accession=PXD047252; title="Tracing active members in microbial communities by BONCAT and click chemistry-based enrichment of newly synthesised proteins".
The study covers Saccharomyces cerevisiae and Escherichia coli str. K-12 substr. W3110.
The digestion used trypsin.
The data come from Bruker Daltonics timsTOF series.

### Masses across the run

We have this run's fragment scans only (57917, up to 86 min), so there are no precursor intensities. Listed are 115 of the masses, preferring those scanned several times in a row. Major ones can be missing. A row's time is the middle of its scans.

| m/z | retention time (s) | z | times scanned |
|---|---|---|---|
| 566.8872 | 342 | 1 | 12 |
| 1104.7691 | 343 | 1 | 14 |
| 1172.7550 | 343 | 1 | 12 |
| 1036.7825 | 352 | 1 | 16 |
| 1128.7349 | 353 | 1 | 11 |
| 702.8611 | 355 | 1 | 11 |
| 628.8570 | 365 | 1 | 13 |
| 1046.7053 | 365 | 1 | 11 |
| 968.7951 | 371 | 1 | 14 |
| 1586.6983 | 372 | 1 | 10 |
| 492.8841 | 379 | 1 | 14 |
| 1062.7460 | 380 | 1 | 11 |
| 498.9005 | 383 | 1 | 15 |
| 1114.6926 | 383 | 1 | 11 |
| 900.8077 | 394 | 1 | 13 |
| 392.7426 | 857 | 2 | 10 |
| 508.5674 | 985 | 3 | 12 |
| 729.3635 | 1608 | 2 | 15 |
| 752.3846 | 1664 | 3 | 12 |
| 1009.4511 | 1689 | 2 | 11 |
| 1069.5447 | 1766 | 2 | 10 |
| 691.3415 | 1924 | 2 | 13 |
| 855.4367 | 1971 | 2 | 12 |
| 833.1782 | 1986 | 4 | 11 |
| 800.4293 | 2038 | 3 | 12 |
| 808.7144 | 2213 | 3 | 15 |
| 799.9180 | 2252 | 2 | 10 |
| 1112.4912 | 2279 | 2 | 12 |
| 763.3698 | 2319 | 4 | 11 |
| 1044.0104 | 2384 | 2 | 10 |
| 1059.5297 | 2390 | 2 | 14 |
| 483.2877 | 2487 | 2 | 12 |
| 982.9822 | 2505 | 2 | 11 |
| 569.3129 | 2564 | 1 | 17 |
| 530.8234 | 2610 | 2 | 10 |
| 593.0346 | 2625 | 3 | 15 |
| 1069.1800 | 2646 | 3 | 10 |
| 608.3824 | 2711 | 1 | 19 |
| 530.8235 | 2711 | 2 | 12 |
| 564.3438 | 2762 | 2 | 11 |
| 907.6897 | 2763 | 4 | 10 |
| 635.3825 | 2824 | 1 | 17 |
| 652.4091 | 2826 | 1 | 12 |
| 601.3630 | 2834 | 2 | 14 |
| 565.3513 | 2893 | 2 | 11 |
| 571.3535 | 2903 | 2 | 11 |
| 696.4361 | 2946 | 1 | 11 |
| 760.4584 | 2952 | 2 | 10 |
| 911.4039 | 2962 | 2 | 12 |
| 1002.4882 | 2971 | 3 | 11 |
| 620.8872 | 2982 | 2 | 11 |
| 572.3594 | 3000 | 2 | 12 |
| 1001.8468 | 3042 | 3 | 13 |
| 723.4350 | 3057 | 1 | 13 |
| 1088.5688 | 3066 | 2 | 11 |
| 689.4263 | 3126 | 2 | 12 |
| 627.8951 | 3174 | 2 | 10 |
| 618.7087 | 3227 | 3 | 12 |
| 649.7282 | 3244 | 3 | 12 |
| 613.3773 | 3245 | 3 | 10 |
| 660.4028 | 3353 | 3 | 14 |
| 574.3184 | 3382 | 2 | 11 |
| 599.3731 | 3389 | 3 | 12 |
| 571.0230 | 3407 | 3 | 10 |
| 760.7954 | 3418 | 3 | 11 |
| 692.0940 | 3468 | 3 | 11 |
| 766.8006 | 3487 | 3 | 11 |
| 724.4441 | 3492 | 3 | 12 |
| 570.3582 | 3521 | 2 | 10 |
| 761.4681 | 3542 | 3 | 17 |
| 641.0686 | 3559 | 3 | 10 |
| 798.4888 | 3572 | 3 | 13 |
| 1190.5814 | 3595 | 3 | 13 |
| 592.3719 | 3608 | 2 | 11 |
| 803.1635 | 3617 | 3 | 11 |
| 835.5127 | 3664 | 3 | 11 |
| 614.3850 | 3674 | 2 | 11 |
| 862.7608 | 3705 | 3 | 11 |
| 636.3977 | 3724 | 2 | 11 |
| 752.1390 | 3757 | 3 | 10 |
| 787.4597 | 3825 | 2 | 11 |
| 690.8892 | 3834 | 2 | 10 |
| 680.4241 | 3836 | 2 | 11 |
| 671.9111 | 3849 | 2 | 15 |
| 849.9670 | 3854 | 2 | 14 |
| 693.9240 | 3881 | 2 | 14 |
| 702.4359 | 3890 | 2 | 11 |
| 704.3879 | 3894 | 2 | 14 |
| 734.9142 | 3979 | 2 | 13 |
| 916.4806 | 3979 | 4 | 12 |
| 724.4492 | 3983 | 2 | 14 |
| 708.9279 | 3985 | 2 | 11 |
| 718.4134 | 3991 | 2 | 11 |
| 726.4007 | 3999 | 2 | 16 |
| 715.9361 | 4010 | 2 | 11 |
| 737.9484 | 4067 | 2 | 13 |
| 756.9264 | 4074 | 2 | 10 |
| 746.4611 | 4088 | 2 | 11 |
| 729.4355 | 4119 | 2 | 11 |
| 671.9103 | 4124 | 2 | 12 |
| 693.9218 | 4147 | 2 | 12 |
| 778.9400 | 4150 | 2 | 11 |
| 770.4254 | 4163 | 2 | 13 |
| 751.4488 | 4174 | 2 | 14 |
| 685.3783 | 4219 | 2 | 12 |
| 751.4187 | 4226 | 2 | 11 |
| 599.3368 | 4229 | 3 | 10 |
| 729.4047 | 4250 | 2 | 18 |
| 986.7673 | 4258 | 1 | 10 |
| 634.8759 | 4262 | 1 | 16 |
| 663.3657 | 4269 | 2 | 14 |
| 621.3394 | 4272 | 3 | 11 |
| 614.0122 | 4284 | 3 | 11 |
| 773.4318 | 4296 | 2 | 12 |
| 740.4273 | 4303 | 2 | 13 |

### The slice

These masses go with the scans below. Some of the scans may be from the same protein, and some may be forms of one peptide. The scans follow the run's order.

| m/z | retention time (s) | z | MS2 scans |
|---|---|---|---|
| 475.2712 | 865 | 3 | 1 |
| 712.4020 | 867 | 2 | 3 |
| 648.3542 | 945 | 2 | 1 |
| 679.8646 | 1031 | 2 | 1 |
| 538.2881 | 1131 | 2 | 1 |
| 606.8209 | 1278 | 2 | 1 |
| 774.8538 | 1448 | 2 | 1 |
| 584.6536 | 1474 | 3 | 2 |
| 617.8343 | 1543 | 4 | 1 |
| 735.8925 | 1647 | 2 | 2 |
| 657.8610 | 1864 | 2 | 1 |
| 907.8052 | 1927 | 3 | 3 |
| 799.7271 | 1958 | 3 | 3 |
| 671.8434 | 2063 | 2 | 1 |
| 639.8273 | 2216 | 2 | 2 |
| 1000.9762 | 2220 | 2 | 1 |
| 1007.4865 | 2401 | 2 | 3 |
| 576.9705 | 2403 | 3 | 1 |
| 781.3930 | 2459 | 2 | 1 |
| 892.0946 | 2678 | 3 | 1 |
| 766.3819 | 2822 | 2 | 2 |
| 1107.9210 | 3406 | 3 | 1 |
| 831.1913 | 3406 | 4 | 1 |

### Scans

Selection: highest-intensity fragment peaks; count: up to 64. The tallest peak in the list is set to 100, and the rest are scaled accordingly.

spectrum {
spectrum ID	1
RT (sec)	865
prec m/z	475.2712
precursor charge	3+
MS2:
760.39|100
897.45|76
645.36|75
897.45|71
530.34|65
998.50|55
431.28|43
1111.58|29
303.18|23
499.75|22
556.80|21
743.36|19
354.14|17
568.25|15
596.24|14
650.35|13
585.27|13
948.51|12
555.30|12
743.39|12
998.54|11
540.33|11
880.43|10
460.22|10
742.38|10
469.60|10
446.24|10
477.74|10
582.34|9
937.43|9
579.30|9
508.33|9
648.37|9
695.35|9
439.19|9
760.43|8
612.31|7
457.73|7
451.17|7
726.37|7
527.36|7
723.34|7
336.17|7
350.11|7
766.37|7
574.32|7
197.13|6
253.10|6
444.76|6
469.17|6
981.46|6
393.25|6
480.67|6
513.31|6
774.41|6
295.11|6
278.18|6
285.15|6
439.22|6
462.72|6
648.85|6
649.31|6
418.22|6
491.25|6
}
Annotation: 303.18 -> y2, 354.14 -> internal-THD, 431.28 -> y3, 439.22 -> b8-NH3++, 469.17 -> internal-THDD, 469.60 -> p-NH3+++, 491.25 -> y8-NH3++, 499.75 -> y8++, 513.31 -> y4-NH3, 527.36 -> b5, 530.34 -> y4, 645.36 -> y5, 648.37 -> y11++, 742.38 -> y6-H2O, 743.36 -> y6-NH3, 760.39 -> y6, 880.43 -> y7-NH3, 897.45 -> y7, 981.46 -> y8-NH3, 998.50 -> y8, 1111.58 -> y9
Top candidate: KALLTHDDVKQR
Assignment confidence: confident
From: Cytosine deaminase (codA, P25524)

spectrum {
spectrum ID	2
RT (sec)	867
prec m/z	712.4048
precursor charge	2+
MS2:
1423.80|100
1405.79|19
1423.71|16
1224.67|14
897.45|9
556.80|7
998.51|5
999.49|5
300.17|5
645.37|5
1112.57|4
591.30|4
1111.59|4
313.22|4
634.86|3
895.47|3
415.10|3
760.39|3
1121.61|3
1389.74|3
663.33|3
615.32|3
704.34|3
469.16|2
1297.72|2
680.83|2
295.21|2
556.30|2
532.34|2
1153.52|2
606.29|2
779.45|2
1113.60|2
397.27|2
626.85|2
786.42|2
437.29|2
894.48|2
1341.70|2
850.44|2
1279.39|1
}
Same neutral mass as scan 1, at another charge and at about the same time. Shared peaks include scan 1's y5, y6, y7, y8 and y9.
Annotation: 295.21 -> b3-H2O, 313.22 -> b3, 556.30 -> y9++, 645.37 -> y5, 760.39 -> y6, 779.45 -> b7, 894.48 -> b8, 897.45 -> y7, 998.51 -> y8, 1111.59 -> y9, 1224.67 -> y10, 1423.80 -> p
Top candidate: KALLTHDDVKQR
Assignment confidence: confident
From: Cytosine deaminase (codA, P25524)

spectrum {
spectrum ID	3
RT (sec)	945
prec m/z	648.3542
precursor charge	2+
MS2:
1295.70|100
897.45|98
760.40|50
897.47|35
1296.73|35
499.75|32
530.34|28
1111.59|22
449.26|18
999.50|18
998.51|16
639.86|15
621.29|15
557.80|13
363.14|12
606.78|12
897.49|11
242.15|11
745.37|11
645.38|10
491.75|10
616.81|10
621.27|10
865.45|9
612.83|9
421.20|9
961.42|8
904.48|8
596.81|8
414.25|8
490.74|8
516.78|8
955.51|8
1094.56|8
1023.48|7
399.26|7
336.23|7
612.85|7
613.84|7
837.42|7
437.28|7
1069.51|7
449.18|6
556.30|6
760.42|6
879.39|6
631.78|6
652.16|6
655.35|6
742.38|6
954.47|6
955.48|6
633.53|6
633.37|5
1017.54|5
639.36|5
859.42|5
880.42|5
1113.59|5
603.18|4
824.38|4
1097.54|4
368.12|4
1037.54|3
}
Against scan 1, the neutral mass is about 128.10 Da lighter. Recurring here: that scan's y4, y6, y7, y8, y8++ and y9. Moved by the same mass: that scan's b5 to 399.26 (b4 here).
Annotation: 368.12 -> internal-HDD, 399.26 -> b4, 414.25 -> y3-NH3, 490.74 -> y8-H2O++, 499.75 -> y8++, 530.34 -> y4, 556.30 -> y9++, 612.83 -> y10++, 639.36 -> p-H2O++, 742.38 -> y6-H2O, 760.40 -> y6, 865.45 -> b8, 880.42 -> y7-NH3, 897.45 -> y7, 998.51 -> y8, 1094.56 -> y9-NH3, 1111.59 -> y9, 1295.70 -> p
Top candidate: ALLTHDDVKQR
Assignment confidence: confident
From: Cytosine deaminase (codA, P25524)

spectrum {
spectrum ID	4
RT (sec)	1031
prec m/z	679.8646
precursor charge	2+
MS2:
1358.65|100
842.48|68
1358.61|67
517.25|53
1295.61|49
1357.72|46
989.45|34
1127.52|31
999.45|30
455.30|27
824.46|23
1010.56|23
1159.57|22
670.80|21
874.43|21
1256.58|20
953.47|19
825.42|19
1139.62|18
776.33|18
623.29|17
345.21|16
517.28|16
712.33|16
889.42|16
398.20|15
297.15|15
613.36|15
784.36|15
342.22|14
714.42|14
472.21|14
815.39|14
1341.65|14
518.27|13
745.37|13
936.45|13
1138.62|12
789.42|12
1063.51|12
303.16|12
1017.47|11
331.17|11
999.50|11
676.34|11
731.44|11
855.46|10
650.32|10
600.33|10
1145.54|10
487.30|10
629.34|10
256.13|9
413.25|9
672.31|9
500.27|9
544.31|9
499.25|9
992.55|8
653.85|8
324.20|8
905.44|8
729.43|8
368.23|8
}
Annotation: 324.20 -> b4-H2O, 342.22 -> b4, 398.20 -> internal-TQPA, 455.30 -> b5, 499.25 -> y5-H2O, 517.25 -> y5, 613.36 -> b7, 714.42 -> b8, 815.39 -> y8-H2O, 824.46 -> b9-H2O, 842.48 -> b9, 992.55 -> b11-H2O, 999.50 -> y10-H2O, 1010.56 -> b11, 1138.62 -> b12
Top candidate: GGKVIASTQPAQTT
Assignment confidence: confident
From: Cytosine deaminase (codA, P25524)

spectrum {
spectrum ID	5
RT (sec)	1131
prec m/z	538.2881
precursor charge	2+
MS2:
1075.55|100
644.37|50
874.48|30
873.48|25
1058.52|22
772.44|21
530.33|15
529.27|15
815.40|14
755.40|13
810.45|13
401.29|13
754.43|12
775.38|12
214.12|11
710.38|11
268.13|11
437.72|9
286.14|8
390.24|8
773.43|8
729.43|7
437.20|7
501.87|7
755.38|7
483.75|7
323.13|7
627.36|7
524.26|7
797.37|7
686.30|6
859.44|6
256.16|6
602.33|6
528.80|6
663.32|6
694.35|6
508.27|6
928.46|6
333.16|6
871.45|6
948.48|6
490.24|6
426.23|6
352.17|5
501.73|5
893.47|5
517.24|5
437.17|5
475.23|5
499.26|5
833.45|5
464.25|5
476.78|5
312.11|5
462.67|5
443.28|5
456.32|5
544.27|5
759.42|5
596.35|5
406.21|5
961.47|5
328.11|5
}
Annotation: 286.14 -> b3-H2O, 401.29 -> y3, 530.33 -> y4, 627.36 -> y5-NH3, 644.37 -> y5, 754.43 -> y6-H2O, 755.40 -> y6-NH3, 772.44 -> y6, 873.48 -> y7
Top candidate: TTTQNEILR
Assignment confidence: confident
From: Galactose/methyl galactoside import ATP-binding protein MglA (mglA, Q8X5D9)

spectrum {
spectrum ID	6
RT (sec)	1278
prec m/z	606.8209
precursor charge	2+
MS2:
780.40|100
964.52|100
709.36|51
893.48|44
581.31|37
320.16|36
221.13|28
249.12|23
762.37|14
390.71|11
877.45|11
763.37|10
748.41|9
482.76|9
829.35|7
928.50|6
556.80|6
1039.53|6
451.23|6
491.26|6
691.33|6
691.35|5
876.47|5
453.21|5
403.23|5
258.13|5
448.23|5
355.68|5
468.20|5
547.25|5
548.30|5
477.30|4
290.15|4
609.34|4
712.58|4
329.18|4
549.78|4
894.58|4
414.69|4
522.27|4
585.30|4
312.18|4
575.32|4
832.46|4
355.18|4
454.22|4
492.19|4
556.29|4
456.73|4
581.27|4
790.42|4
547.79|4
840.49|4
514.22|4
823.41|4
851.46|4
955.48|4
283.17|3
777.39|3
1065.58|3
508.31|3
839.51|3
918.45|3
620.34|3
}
Annotation: 221.13 -> a2, 249.12 -> b2, 290.15 -> y2, 320.16 -> b3, 355.18 -> y5++, 390.71 -> y6++, 403.23 -> internal-FALA, 453.21 -> y3, 482.76 -> y8++, 547.79 -> y9-NH3++, 556.29 -> y9++, 581.31 -> y4, 691.35 -> y5-H2O, 709.36 -> y5, 763.37 -> y6-NH3, 780.40 -> y6, 876.47 -> y7-NH3, 893.48 -> y7, 964.52 -> y8
Top candidate: TFALAQKYDR
Assignment confidence: confident
From: Cytosine deaminase (codA, P25524)

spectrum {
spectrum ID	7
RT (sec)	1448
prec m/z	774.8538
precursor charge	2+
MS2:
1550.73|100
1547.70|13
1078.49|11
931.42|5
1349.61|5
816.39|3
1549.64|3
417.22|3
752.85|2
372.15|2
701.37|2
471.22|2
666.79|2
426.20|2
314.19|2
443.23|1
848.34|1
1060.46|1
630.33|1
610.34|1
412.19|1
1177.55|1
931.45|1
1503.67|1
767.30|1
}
Annotation: 443.23 -> a5, 471.22 -> b5, 816.39 -> y7, 931.42 -> y8, 1078.49 -> y9
Top candidate: DGQGLFDIPEGMNR
Assignment confidence: possible
From: Antiviral helicase SKI2 (SKI2, P35207, Saccharomyces cerevisiae), if the peptide is right

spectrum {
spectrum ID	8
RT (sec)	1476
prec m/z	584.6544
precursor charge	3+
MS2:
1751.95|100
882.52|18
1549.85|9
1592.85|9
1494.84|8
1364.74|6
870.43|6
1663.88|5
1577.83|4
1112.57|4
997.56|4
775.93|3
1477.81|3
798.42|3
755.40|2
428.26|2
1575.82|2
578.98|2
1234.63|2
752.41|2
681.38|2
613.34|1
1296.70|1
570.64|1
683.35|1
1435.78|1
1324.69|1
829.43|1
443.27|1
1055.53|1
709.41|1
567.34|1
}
Annotation: 428.26 -> y4, 681.38 -> y6-NH3, 752.41 -> y7-NH3, 755.40 -> b7, 870.43 -> b8, 882.52 -> y8, 1112.57 -> y10, 1296.70 -> a12, 1324.69 -> b12, 1364.74 -> y12-NH3, 1477.81 -> y13-NH3, 1494.84 -> y13, 1577.83 -> b15, 1592.85 -> y14-NH3, 1663.88 -> y15-NH3, 1751.95 -> p
Top candidate: AADILRDDLANRGPVR
Assignment confidence: probable
From: Flagellar motor switch protein FliG (fliG, P0ABZ3)

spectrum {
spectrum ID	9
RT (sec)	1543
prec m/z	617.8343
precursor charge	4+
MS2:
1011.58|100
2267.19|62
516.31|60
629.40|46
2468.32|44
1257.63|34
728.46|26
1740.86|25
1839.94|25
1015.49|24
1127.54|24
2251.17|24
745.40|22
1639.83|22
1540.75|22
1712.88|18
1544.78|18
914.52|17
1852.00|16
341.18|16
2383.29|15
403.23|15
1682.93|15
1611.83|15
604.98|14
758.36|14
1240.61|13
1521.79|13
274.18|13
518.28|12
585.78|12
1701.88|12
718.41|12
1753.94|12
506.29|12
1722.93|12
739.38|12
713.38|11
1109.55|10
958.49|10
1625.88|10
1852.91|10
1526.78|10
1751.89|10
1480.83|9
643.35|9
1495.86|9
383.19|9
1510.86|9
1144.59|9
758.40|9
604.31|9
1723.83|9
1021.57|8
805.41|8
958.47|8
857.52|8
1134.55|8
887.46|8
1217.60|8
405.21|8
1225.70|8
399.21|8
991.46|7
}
Annotation: 274.18 -> y2, 341.18 -> internal-PDK, 383.19 -> internal-PGEV, 399.21 -> internal-NQR, 403.23 -> y3, 506.29 -> y9++, 516.31 -> y4, 629.40 -> y5, 728.46 -> y6, 857.52 -> y7, 914.52 -> y8, 958.47 -> b8, 1011.58 -> y9, 1510.86 -> y13, 1611.83 -> b14, 1625.88 -> y14, 1712.88 -> a15, 1722.93 -> y15, 1723.83 -> b15-NH3, 1740.86 -> b15, 1839.94 -> b16, 1852.00 -> y16-H2O, 2251.17 -> y19-NH3, 2468.32 -> p
Top candidate: SLNQRFPDKENKPGEVILEVR
Assignment confidence: confident
From: Galactose/methyl galactoside import ATP-binding protein MglA (mglA, Q8X5D9)

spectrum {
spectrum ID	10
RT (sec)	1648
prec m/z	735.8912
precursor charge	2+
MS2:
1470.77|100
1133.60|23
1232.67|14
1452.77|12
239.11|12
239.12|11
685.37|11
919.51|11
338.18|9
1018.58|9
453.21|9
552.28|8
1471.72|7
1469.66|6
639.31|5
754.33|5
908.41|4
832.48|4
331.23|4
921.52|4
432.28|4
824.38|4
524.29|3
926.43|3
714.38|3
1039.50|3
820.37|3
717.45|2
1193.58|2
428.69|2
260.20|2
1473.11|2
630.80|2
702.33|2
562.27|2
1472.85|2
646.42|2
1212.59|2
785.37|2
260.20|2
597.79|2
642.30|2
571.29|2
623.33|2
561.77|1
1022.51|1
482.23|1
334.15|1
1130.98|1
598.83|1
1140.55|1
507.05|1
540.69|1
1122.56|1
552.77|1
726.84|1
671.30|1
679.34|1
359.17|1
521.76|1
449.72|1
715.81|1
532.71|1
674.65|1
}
Annotation: 239.12 -> b2, 260.20 -> y2, 331.23 -> y3, 338.18 -> b3, 432.28 -> y4, 453.21 -> b4, 552.28 -> b5, 561.77 -> b11-H2O++, 562.27 -> b11-H2O++ M+1, 639.31 -> b6, 646.42 -> y6, 685.37 -> y13++, 717.45 -> y7, 754.33 -> b7, 832.48 -> y8, 908.41 -> b9-H2O, 919.51 -> y9, 926.43 -> b9, 1018.58 -> y10, 1039.50 -> b10, 1122.56 -> b11-H2O, 1133.60 -> y11, 1140.55 -> b11, 1193.58 -> b12-H2O, 1232.67 -> y12, 1470.77 -> p
Top candidate: THVDVSDATLTALK
Assignment confidence: confident
From: Cytosine deaminase (codA, P25524)

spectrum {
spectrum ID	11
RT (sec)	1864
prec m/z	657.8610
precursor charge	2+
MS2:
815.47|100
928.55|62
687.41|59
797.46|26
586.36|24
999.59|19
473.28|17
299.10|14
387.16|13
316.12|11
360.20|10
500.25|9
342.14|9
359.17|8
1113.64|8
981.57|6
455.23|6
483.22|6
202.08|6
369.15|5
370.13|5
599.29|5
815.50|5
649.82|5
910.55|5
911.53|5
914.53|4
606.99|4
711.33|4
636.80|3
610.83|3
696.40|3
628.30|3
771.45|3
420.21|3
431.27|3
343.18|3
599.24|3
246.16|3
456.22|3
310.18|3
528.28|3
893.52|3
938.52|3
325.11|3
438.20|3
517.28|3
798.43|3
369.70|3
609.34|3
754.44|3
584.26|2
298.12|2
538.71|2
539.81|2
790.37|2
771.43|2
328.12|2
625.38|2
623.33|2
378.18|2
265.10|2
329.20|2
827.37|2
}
Annotation: 202.08 -> b2, 299.10 -> b3-NH3, 316.12 -> b3, 343.18 -> y3-NH3, 359.17 -> a4, 369.15 -> b4-H2O, 370.13 -> b4-NH3, 387.16 -> b4, 473.28 -> y4, 483.22 -> b5-NH3, 500.25 -> b5, 586.36 -> y5, 628.30 -> b6, 687.41 -> y6, 797.46 -> y7-H2O, 815.47 -> y7, 911.53 -> y8-NH3, 928.55 -> y8, 981.57 -> y9-H2O, 999.59 -> y9, 1113.64 -> y10
Top candidate: SNNALQTIINAR
Assignment confidence: confident
From: Cytosine deaminase (codA, P25524)

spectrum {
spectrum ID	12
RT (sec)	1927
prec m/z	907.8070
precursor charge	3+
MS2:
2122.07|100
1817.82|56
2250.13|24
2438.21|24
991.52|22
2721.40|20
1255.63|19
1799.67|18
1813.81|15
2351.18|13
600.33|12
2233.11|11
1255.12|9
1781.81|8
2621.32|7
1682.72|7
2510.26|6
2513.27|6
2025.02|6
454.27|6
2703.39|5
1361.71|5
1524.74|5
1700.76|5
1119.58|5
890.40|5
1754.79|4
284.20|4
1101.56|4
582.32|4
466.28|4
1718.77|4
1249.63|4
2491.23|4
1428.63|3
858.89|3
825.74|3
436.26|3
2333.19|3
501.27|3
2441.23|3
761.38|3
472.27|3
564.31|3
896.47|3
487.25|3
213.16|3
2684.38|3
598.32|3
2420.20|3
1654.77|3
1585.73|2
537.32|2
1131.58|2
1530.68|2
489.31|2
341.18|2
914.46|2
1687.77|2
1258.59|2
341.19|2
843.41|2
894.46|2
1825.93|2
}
Annotation: 213.16 -> b2, 284.20 -> b3, 454.27 -> b5-H2O, 466.28 -> y3, 472.27 -> b5, 487.25 -> y8-H2O++, 582.32 -> b6-H2O, 598.32 -> internal-PAQTTV, 600.33 -> b6, 894.46 -> y7, 991.52 -> y8, 1101.56 -> y9-H2O, 1119.58 -> y9, 1255.12 -> y22++, 1255.63 -> y22++ M+1, 1361.71 -> y11, 1825.93 -> y15, 2025.02 -> y17, 2122.07 -> y18, 2233.11 -> y19-NH3, 2250.13 -> y19, 2333.19 -> y20-H2O, 2351.18 -> y20, 2420.20 -> y21-H2O, 2438.21 -> y21, 2491.23 -> y22-H2O, 2721.40 -> p
Top candidate: VIASTQPAQTTVYLEQPEAIDYKR
Assignment confidence: confident
From: Cytosine deaminase (codA, P25524)

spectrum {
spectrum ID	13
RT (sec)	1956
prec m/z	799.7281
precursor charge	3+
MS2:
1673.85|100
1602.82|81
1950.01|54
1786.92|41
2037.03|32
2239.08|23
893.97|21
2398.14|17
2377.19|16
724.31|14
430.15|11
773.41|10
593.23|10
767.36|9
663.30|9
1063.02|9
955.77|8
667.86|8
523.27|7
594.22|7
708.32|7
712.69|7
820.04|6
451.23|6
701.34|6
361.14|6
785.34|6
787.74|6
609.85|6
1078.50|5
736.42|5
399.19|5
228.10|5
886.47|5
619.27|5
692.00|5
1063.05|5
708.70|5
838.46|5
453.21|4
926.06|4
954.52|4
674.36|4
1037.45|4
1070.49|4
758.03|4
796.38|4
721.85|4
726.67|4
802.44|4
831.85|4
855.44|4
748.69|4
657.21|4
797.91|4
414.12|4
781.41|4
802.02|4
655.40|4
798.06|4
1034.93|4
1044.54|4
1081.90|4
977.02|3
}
Annotation: 361.14 -> b4, 430.15 -> b5-H2O, 593.23 -> b6-H2O, 609.85 -> y10++, 708.70 -> y19+++, 724.31 -> b7, 773.41 -> y13++, 893.97 -> y16++, 1602.82 -> y14, 1673.85 -> y15, 1786.92 -> y16, 1950.01 -> y17, 2037.03 -> y18, 2239.08 -> y20
Top candidate: SADSSYLAGPDDIYVSPSQIRR
Assignment confidence: probable
From: Transcription termination factor Rho (rho, P0AG32)

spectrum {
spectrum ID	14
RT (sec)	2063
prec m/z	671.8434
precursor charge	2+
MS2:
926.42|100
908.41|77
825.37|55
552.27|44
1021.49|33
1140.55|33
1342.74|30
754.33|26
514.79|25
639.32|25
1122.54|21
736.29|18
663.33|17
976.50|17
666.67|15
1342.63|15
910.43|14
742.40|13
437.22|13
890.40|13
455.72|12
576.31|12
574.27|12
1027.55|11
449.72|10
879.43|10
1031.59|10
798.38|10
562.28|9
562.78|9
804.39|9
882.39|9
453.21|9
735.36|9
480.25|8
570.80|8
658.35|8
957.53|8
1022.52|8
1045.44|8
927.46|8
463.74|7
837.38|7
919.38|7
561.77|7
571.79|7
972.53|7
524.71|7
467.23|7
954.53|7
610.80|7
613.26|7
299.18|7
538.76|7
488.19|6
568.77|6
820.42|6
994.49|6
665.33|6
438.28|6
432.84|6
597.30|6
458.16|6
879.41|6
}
Against scan 10, this peptide measures about 128.10 Da lighter. The peaks in common include that scan's b4, b5, b6, b7, b9 and b11.
Annotation: 453.21 -> b4, 552.27 -> b5, 561.77 -> b11-H2O++, 562.28 -> b11-H2O++ M+1, 562.78 -> b11-H2O++ M+2, 597.30 -> b12-H2O++, 639.32 -> b6, 663.33 -> p-NH3++, 754.33 -> b7, 825.37 -> b8, 908.41 -> b9-H2O, 926.42 -> b9, 1021.49 -> b10-H2O, 1122.54 -> b11-H2O, 1140.55 -> b11
Top candidate: THVDVSDATLTAL
Assignment confidence: confident
From: Cytosine deaminase (codA, P25524)

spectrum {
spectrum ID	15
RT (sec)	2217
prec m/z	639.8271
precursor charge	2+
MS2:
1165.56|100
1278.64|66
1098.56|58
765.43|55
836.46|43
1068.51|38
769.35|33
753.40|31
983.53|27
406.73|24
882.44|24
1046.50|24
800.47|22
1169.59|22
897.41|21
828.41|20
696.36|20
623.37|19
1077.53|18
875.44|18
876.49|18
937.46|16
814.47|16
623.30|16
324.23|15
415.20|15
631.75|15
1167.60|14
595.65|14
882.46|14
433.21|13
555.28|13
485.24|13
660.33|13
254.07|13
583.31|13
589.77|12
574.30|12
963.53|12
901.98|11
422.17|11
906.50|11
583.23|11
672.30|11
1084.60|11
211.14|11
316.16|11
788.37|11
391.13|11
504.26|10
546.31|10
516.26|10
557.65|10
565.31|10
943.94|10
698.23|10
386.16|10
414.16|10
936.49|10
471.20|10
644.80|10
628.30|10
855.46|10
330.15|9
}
Annotation: 211.14 -> b2, 433.21 -> y7-NH3++, 583.31 -> y4, 696.36 -> b7, 753.40 -> y6, 882.44 -> b8, 882.46 -> y7, 1068.51 -> y9, 1165.56 -> y10, 1278.64 -> p
Top candidate: LPGEEGLWQIH
Assignment confidence: confident
From: Cytosine deaminase (codA, P25524)

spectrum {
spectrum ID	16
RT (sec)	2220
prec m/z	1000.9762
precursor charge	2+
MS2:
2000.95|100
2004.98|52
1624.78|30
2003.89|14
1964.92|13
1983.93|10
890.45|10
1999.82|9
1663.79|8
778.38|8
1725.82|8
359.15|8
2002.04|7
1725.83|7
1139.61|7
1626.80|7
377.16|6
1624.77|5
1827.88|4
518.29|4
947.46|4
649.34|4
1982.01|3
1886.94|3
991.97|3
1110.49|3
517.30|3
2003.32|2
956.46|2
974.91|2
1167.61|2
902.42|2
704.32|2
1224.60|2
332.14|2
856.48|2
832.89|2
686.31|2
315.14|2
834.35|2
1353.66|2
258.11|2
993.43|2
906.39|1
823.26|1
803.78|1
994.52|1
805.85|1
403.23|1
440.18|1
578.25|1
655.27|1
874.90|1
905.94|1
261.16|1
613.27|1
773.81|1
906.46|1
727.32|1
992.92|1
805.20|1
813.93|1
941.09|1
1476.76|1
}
Annotation: 258.11 -> b3-H2O, 261.16 -> y2, 359.15 -> b4-H2O, 377.16 -> b4, 518.29 -> y5, 649.34 -> y6, 778.38 -> y7, 834.35 -> b9, 991.97 -> p-H2O++, 1110.49 -> b11, 1167.61 -> y10, 1353.66 -> y12, 1624.78 -> y15, 1725.83 -> y16, 2000.95 -> p
Top candidate: SSTTPSSGEYLLEMSGINK
Assignment confidence: confident
From: Galactose/methyl galactoside import ATP-binding protein MglA (mglA, Q8X5D9)

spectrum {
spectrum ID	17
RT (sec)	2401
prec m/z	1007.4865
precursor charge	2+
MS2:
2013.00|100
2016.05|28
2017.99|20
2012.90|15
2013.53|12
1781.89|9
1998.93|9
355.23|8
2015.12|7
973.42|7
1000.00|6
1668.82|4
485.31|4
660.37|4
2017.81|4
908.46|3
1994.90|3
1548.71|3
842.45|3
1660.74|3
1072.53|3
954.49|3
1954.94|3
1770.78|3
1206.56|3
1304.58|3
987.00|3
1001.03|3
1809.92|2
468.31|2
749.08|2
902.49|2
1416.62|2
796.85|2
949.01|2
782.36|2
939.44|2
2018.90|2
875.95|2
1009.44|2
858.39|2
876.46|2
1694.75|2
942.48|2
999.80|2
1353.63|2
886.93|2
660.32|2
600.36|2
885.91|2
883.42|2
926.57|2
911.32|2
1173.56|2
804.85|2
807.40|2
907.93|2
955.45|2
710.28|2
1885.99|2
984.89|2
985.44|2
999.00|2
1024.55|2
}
Annotation: nothing assigned
Top candidate: none found

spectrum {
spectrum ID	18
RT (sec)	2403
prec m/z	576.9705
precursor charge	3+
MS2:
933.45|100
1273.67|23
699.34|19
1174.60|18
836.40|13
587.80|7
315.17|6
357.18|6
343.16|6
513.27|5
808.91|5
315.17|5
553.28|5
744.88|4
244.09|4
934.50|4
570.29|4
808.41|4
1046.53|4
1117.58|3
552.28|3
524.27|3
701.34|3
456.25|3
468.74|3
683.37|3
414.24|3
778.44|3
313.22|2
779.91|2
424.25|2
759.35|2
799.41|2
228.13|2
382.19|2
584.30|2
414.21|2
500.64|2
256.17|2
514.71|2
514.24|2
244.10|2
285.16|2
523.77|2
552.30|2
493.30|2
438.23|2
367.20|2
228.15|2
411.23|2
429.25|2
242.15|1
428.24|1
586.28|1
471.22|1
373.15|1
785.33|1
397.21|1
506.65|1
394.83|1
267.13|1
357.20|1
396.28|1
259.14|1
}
Annotation: 228.13 -> internal-VGA, 242.15 -> b3, 244.09 -> internal-GAD, 256.17 -> internal-VVG, 259.14 -> y2-NH3, 343.16 -> internal-GADV, 357.18 -> b4, 382.19 -> internal-PHF, 438.23 -> b5-H2O, 456.25 -> b5, 523.77 -> y8++, 552.28 -> y4, 587.80 -> y10++, 683.37 -> b8, 699.34 -> y5, 759.35 -> internal-PHFEFT, 778.44 -> b9-H2O, 779.91 -> y14++, 799.41 -> y15-H2O++, 808.41 -> y15++, 808.91 -> y15++ M+1, 836.40 -> y6, 933.45 -> y7, 1046.53 -> y8, 1117.58 -> y9, 1174.60 -> y10, 1273.67 -> y11
Top candidate: LGADVVGAIPHFEFTR
Assignment confidence: confident
From: Cytosine deaminase (codA, P25524)

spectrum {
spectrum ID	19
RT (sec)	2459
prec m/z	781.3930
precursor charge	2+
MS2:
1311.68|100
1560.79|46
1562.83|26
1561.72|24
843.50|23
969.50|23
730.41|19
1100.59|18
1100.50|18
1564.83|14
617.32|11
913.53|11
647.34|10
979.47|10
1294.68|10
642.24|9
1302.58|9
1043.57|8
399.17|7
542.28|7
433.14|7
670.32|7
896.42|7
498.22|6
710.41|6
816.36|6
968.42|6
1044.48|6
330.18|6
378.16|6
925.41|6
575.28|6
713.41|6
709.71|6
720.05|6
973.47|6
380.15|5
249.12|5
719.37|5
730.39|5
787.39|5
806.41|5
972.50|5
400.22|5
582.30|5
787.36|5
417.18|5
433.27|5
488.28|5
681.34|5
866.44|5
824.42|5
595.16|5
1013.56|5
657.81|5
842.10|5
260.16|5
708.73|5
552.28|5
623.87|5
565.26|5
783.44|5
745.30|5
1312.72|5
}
Annotation: 488.28 -> y4, 542.28 -> y10-NH3++, 617.32 -> y5, 647.34 -> y12-H2O++, 730.41 -> y6, 843.50 -> y7, 1043.57 -> y9, 1100.59 -> y10, 1294.68 -> y12-NH3, 1311.68 -> y12
Top candidate: SYPNGEALLEEALR
Assignment confidence: confident
From: Cytosine deaminase (codA, P25524)

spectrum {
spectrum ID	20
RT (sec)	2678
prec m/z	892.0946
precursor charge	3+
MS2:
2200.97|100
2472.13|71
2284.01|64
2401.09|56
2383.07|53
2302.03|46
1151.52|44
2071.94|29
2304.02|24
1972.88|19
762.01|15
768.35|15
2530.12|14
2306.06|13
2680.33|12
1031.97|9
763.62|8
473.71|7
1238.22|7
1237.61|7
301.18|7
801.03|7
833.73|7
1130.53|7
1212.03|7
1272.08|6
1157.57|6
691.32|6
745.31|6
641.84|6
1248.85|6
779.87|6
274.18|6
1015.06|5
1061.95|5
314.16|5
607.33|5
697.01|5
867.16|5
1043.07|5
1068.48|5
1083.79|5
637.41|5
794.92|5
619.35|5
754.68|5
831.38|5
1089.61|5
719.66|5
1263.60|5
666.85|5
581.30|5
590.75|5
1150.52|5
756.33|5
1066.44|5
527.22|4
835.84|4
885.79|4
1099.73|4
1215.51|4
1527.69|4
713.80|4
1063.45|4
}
Annotation: nothing assigned
Top candidate: no confident match

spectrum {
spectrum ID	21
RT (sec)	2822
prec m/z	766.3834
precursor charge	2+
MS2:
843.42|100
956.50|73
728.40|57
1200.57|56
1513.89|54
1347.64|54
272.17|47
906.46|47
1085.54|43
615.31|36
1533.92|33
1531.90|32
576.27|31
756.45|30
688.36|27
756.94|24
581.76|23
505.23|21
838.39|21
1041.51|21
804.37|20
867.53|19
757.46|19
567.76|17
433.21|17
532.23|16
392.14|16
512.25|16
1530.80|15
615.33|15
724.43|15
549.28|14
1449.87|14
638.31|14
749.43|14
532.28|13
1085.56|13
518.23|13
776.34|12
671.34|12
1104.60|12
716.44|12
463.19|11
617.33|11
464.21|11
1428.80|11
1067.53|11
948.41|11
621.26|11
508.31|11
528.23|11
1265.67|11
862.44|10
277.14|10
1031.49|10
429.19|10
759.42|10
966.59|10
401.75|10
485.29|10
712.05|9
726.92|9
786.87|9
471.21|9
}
Annotation: 272.17 -> y2, 392.14 -> internal-FDE, 505.23 -> internal-IFDE, 576.27 -> b5, 615.31 -> y5, 671.34 -> b6-H2O, 728.40 -> y6, 804.37 -> b7, 843.42 -> y7, 956.50 -> y8, 1067.53 -> y9-H2O, 1085.54 -> y9, 1200.57 -> y10, 1347.64 -> y11
Top candidate: AIFDELDIDIDPR
Assignment confidence: confident
From: Galactose/methyl galactoside import ATP-binding protein MglA (mglA, Q8X5D9)

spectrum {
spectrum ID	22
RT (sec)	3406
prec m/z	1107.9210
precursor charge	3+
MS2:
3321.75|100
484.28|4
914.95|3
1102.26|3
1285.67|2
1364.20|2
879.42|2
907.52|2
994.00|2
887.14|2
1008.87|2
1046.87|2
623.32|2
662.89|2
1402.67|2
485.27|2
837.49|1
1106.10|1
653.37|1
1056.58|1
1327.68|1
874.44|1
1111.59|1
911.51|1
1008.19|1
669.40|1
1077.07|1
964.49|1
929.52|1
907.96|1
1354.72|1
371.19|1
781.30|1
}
Annotation: 371.19 -> b4, 484.28 -> b5, 653.37 -> y12-H2O++, 914.95 -> b18++, 964.49 -> b19++, 1102.26 -> p-NH3+++, 1106.10 -> b22++, 1111.59 -> y10, 1327.68 -> y25++, 3321.75 -> p
Top candidate: ALDAIIASVTESLKEGDDVALVGFGTFAVKER
Assignment confidence: possible
From: DNA-binding protein HU-beta (hupB, P0ACF6), if the peptide is right

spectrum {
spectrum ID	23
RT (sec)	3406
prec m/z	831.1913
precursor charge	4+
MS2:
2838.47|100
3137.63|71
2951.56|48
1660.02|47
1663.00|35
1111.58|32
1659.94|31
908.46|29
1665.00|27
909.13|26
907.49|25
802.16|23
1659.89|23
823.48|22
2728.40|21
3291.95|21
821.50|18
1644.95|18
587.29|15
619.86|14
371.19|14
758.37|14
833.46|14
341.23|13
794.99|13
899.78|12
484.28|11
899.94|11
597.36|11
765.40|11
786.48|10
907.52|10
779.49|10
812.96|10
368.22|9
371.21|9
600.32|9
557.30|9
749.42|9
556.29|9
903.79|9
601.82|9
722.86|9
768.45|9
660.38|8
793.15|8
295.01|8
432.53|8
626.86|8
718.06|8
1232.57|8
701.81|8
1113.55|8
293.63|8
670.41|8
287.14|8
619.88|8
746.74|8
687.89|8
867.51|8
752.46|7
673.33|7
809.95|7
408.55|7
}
Annotation: 371.19 -> b4, 371.21 -> y10+++, 484.28 -> b5, 556.29 -> y10++, 597.36 -> b6, 746.74 -> y21+++, 749.42 -> y6, 833.46 -> y7-NH3, 907.49 -> y8, 909.13 -> y26+++, 1111.58 -> y10, 2838.47 -> y27, 2951.56 -> y28, 3137.63 -> y30
Top candidate: ALDAIIASVTESLKEGDDVALVGFGTFAVKER
Assignment confidence: probable
From: DNA-binding protein HU-beta (hupB, P0ACF6)

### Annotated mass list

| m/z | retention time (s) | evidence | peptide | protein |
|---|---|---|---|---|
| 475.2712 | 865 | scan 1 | KALLTHDDVKQR | codA |
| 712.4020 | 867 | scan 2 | KALLTHDDVKQR | codA |
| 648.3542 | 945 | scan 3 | ALLTHDDVKQR | codA |
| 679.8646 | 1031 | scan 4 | GGKVIASTQPAQTT | codA |
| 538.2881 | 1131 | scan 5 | TTTQNEILR | mglA |
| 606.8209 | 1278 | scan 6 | TFALAQKYDR | codA |
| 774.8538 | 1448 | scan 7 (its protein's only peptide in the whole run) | DGQGLFDIPEGMNR (uncertain) | SKI2, if the peptide is right (rests on one peptide) |
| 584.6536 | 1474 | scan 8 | AADILRDDLANRGPVR | fliG |
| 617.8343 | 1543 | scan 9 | SLNQRFPDKENKPGEVILEVR | mglA |
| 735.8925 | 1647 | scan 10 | THVDVSDATLTALK | codA |
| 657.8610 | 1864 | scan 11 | SNNALQTIINAR | codA |
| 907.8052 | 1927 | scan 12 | VIASTQPAQTTVYLEQPEAIDYKR | codA |
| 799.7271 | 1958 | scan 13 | SADSSYLAGPDDIYVSPSQIRR | rho |
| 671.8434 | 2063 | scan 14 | THVDVSDATLTAL | codA |
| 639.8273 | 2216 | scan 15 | LPGEEGLWQIH | codA |
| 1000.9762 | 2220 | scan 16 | SSTTPSSGEYLLEMSGINK | mglA |
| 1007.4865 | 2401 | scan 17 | unlabelled | - |
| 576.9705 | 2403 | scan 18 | LGADVVGAIPHFEFTR | codA |
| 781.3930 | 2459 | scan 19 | SYPNGEALLEEALR | codA |
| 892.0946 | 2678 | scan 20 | unlabelled | - |
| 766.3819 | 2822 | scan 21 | AIFDELDIDIDPR | mglA |
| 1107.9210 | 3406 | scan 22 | ALDAIIASVTESLKEGDDVALVGFGTFAVKER (uncertain) | hupB, if the peptide is right |
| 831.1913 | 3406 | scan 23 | ALDAIIASVTESLKEGDDVALVGFGTFAVKER | hupB |

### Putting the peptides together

- Scans 1, 2, 3, 4, 6, 10, 11, 12, 14, 15, 18 and 19: 11 peptides of Cytosine deaminase (codA, P25524). These scans cover residues 2-24, 93-104, 122-135, 162-191, 201-210 and 401-427 of its 427 residues.
- Scans 5, 9, 16 and 21: 4 peptides of Galactose/methyl galactoside import ATP-binding protein MglA (mglA, Q8X5D9). These scans cover residues 3-21, 132-144, 249-269 and 492-500 of its 506 residues.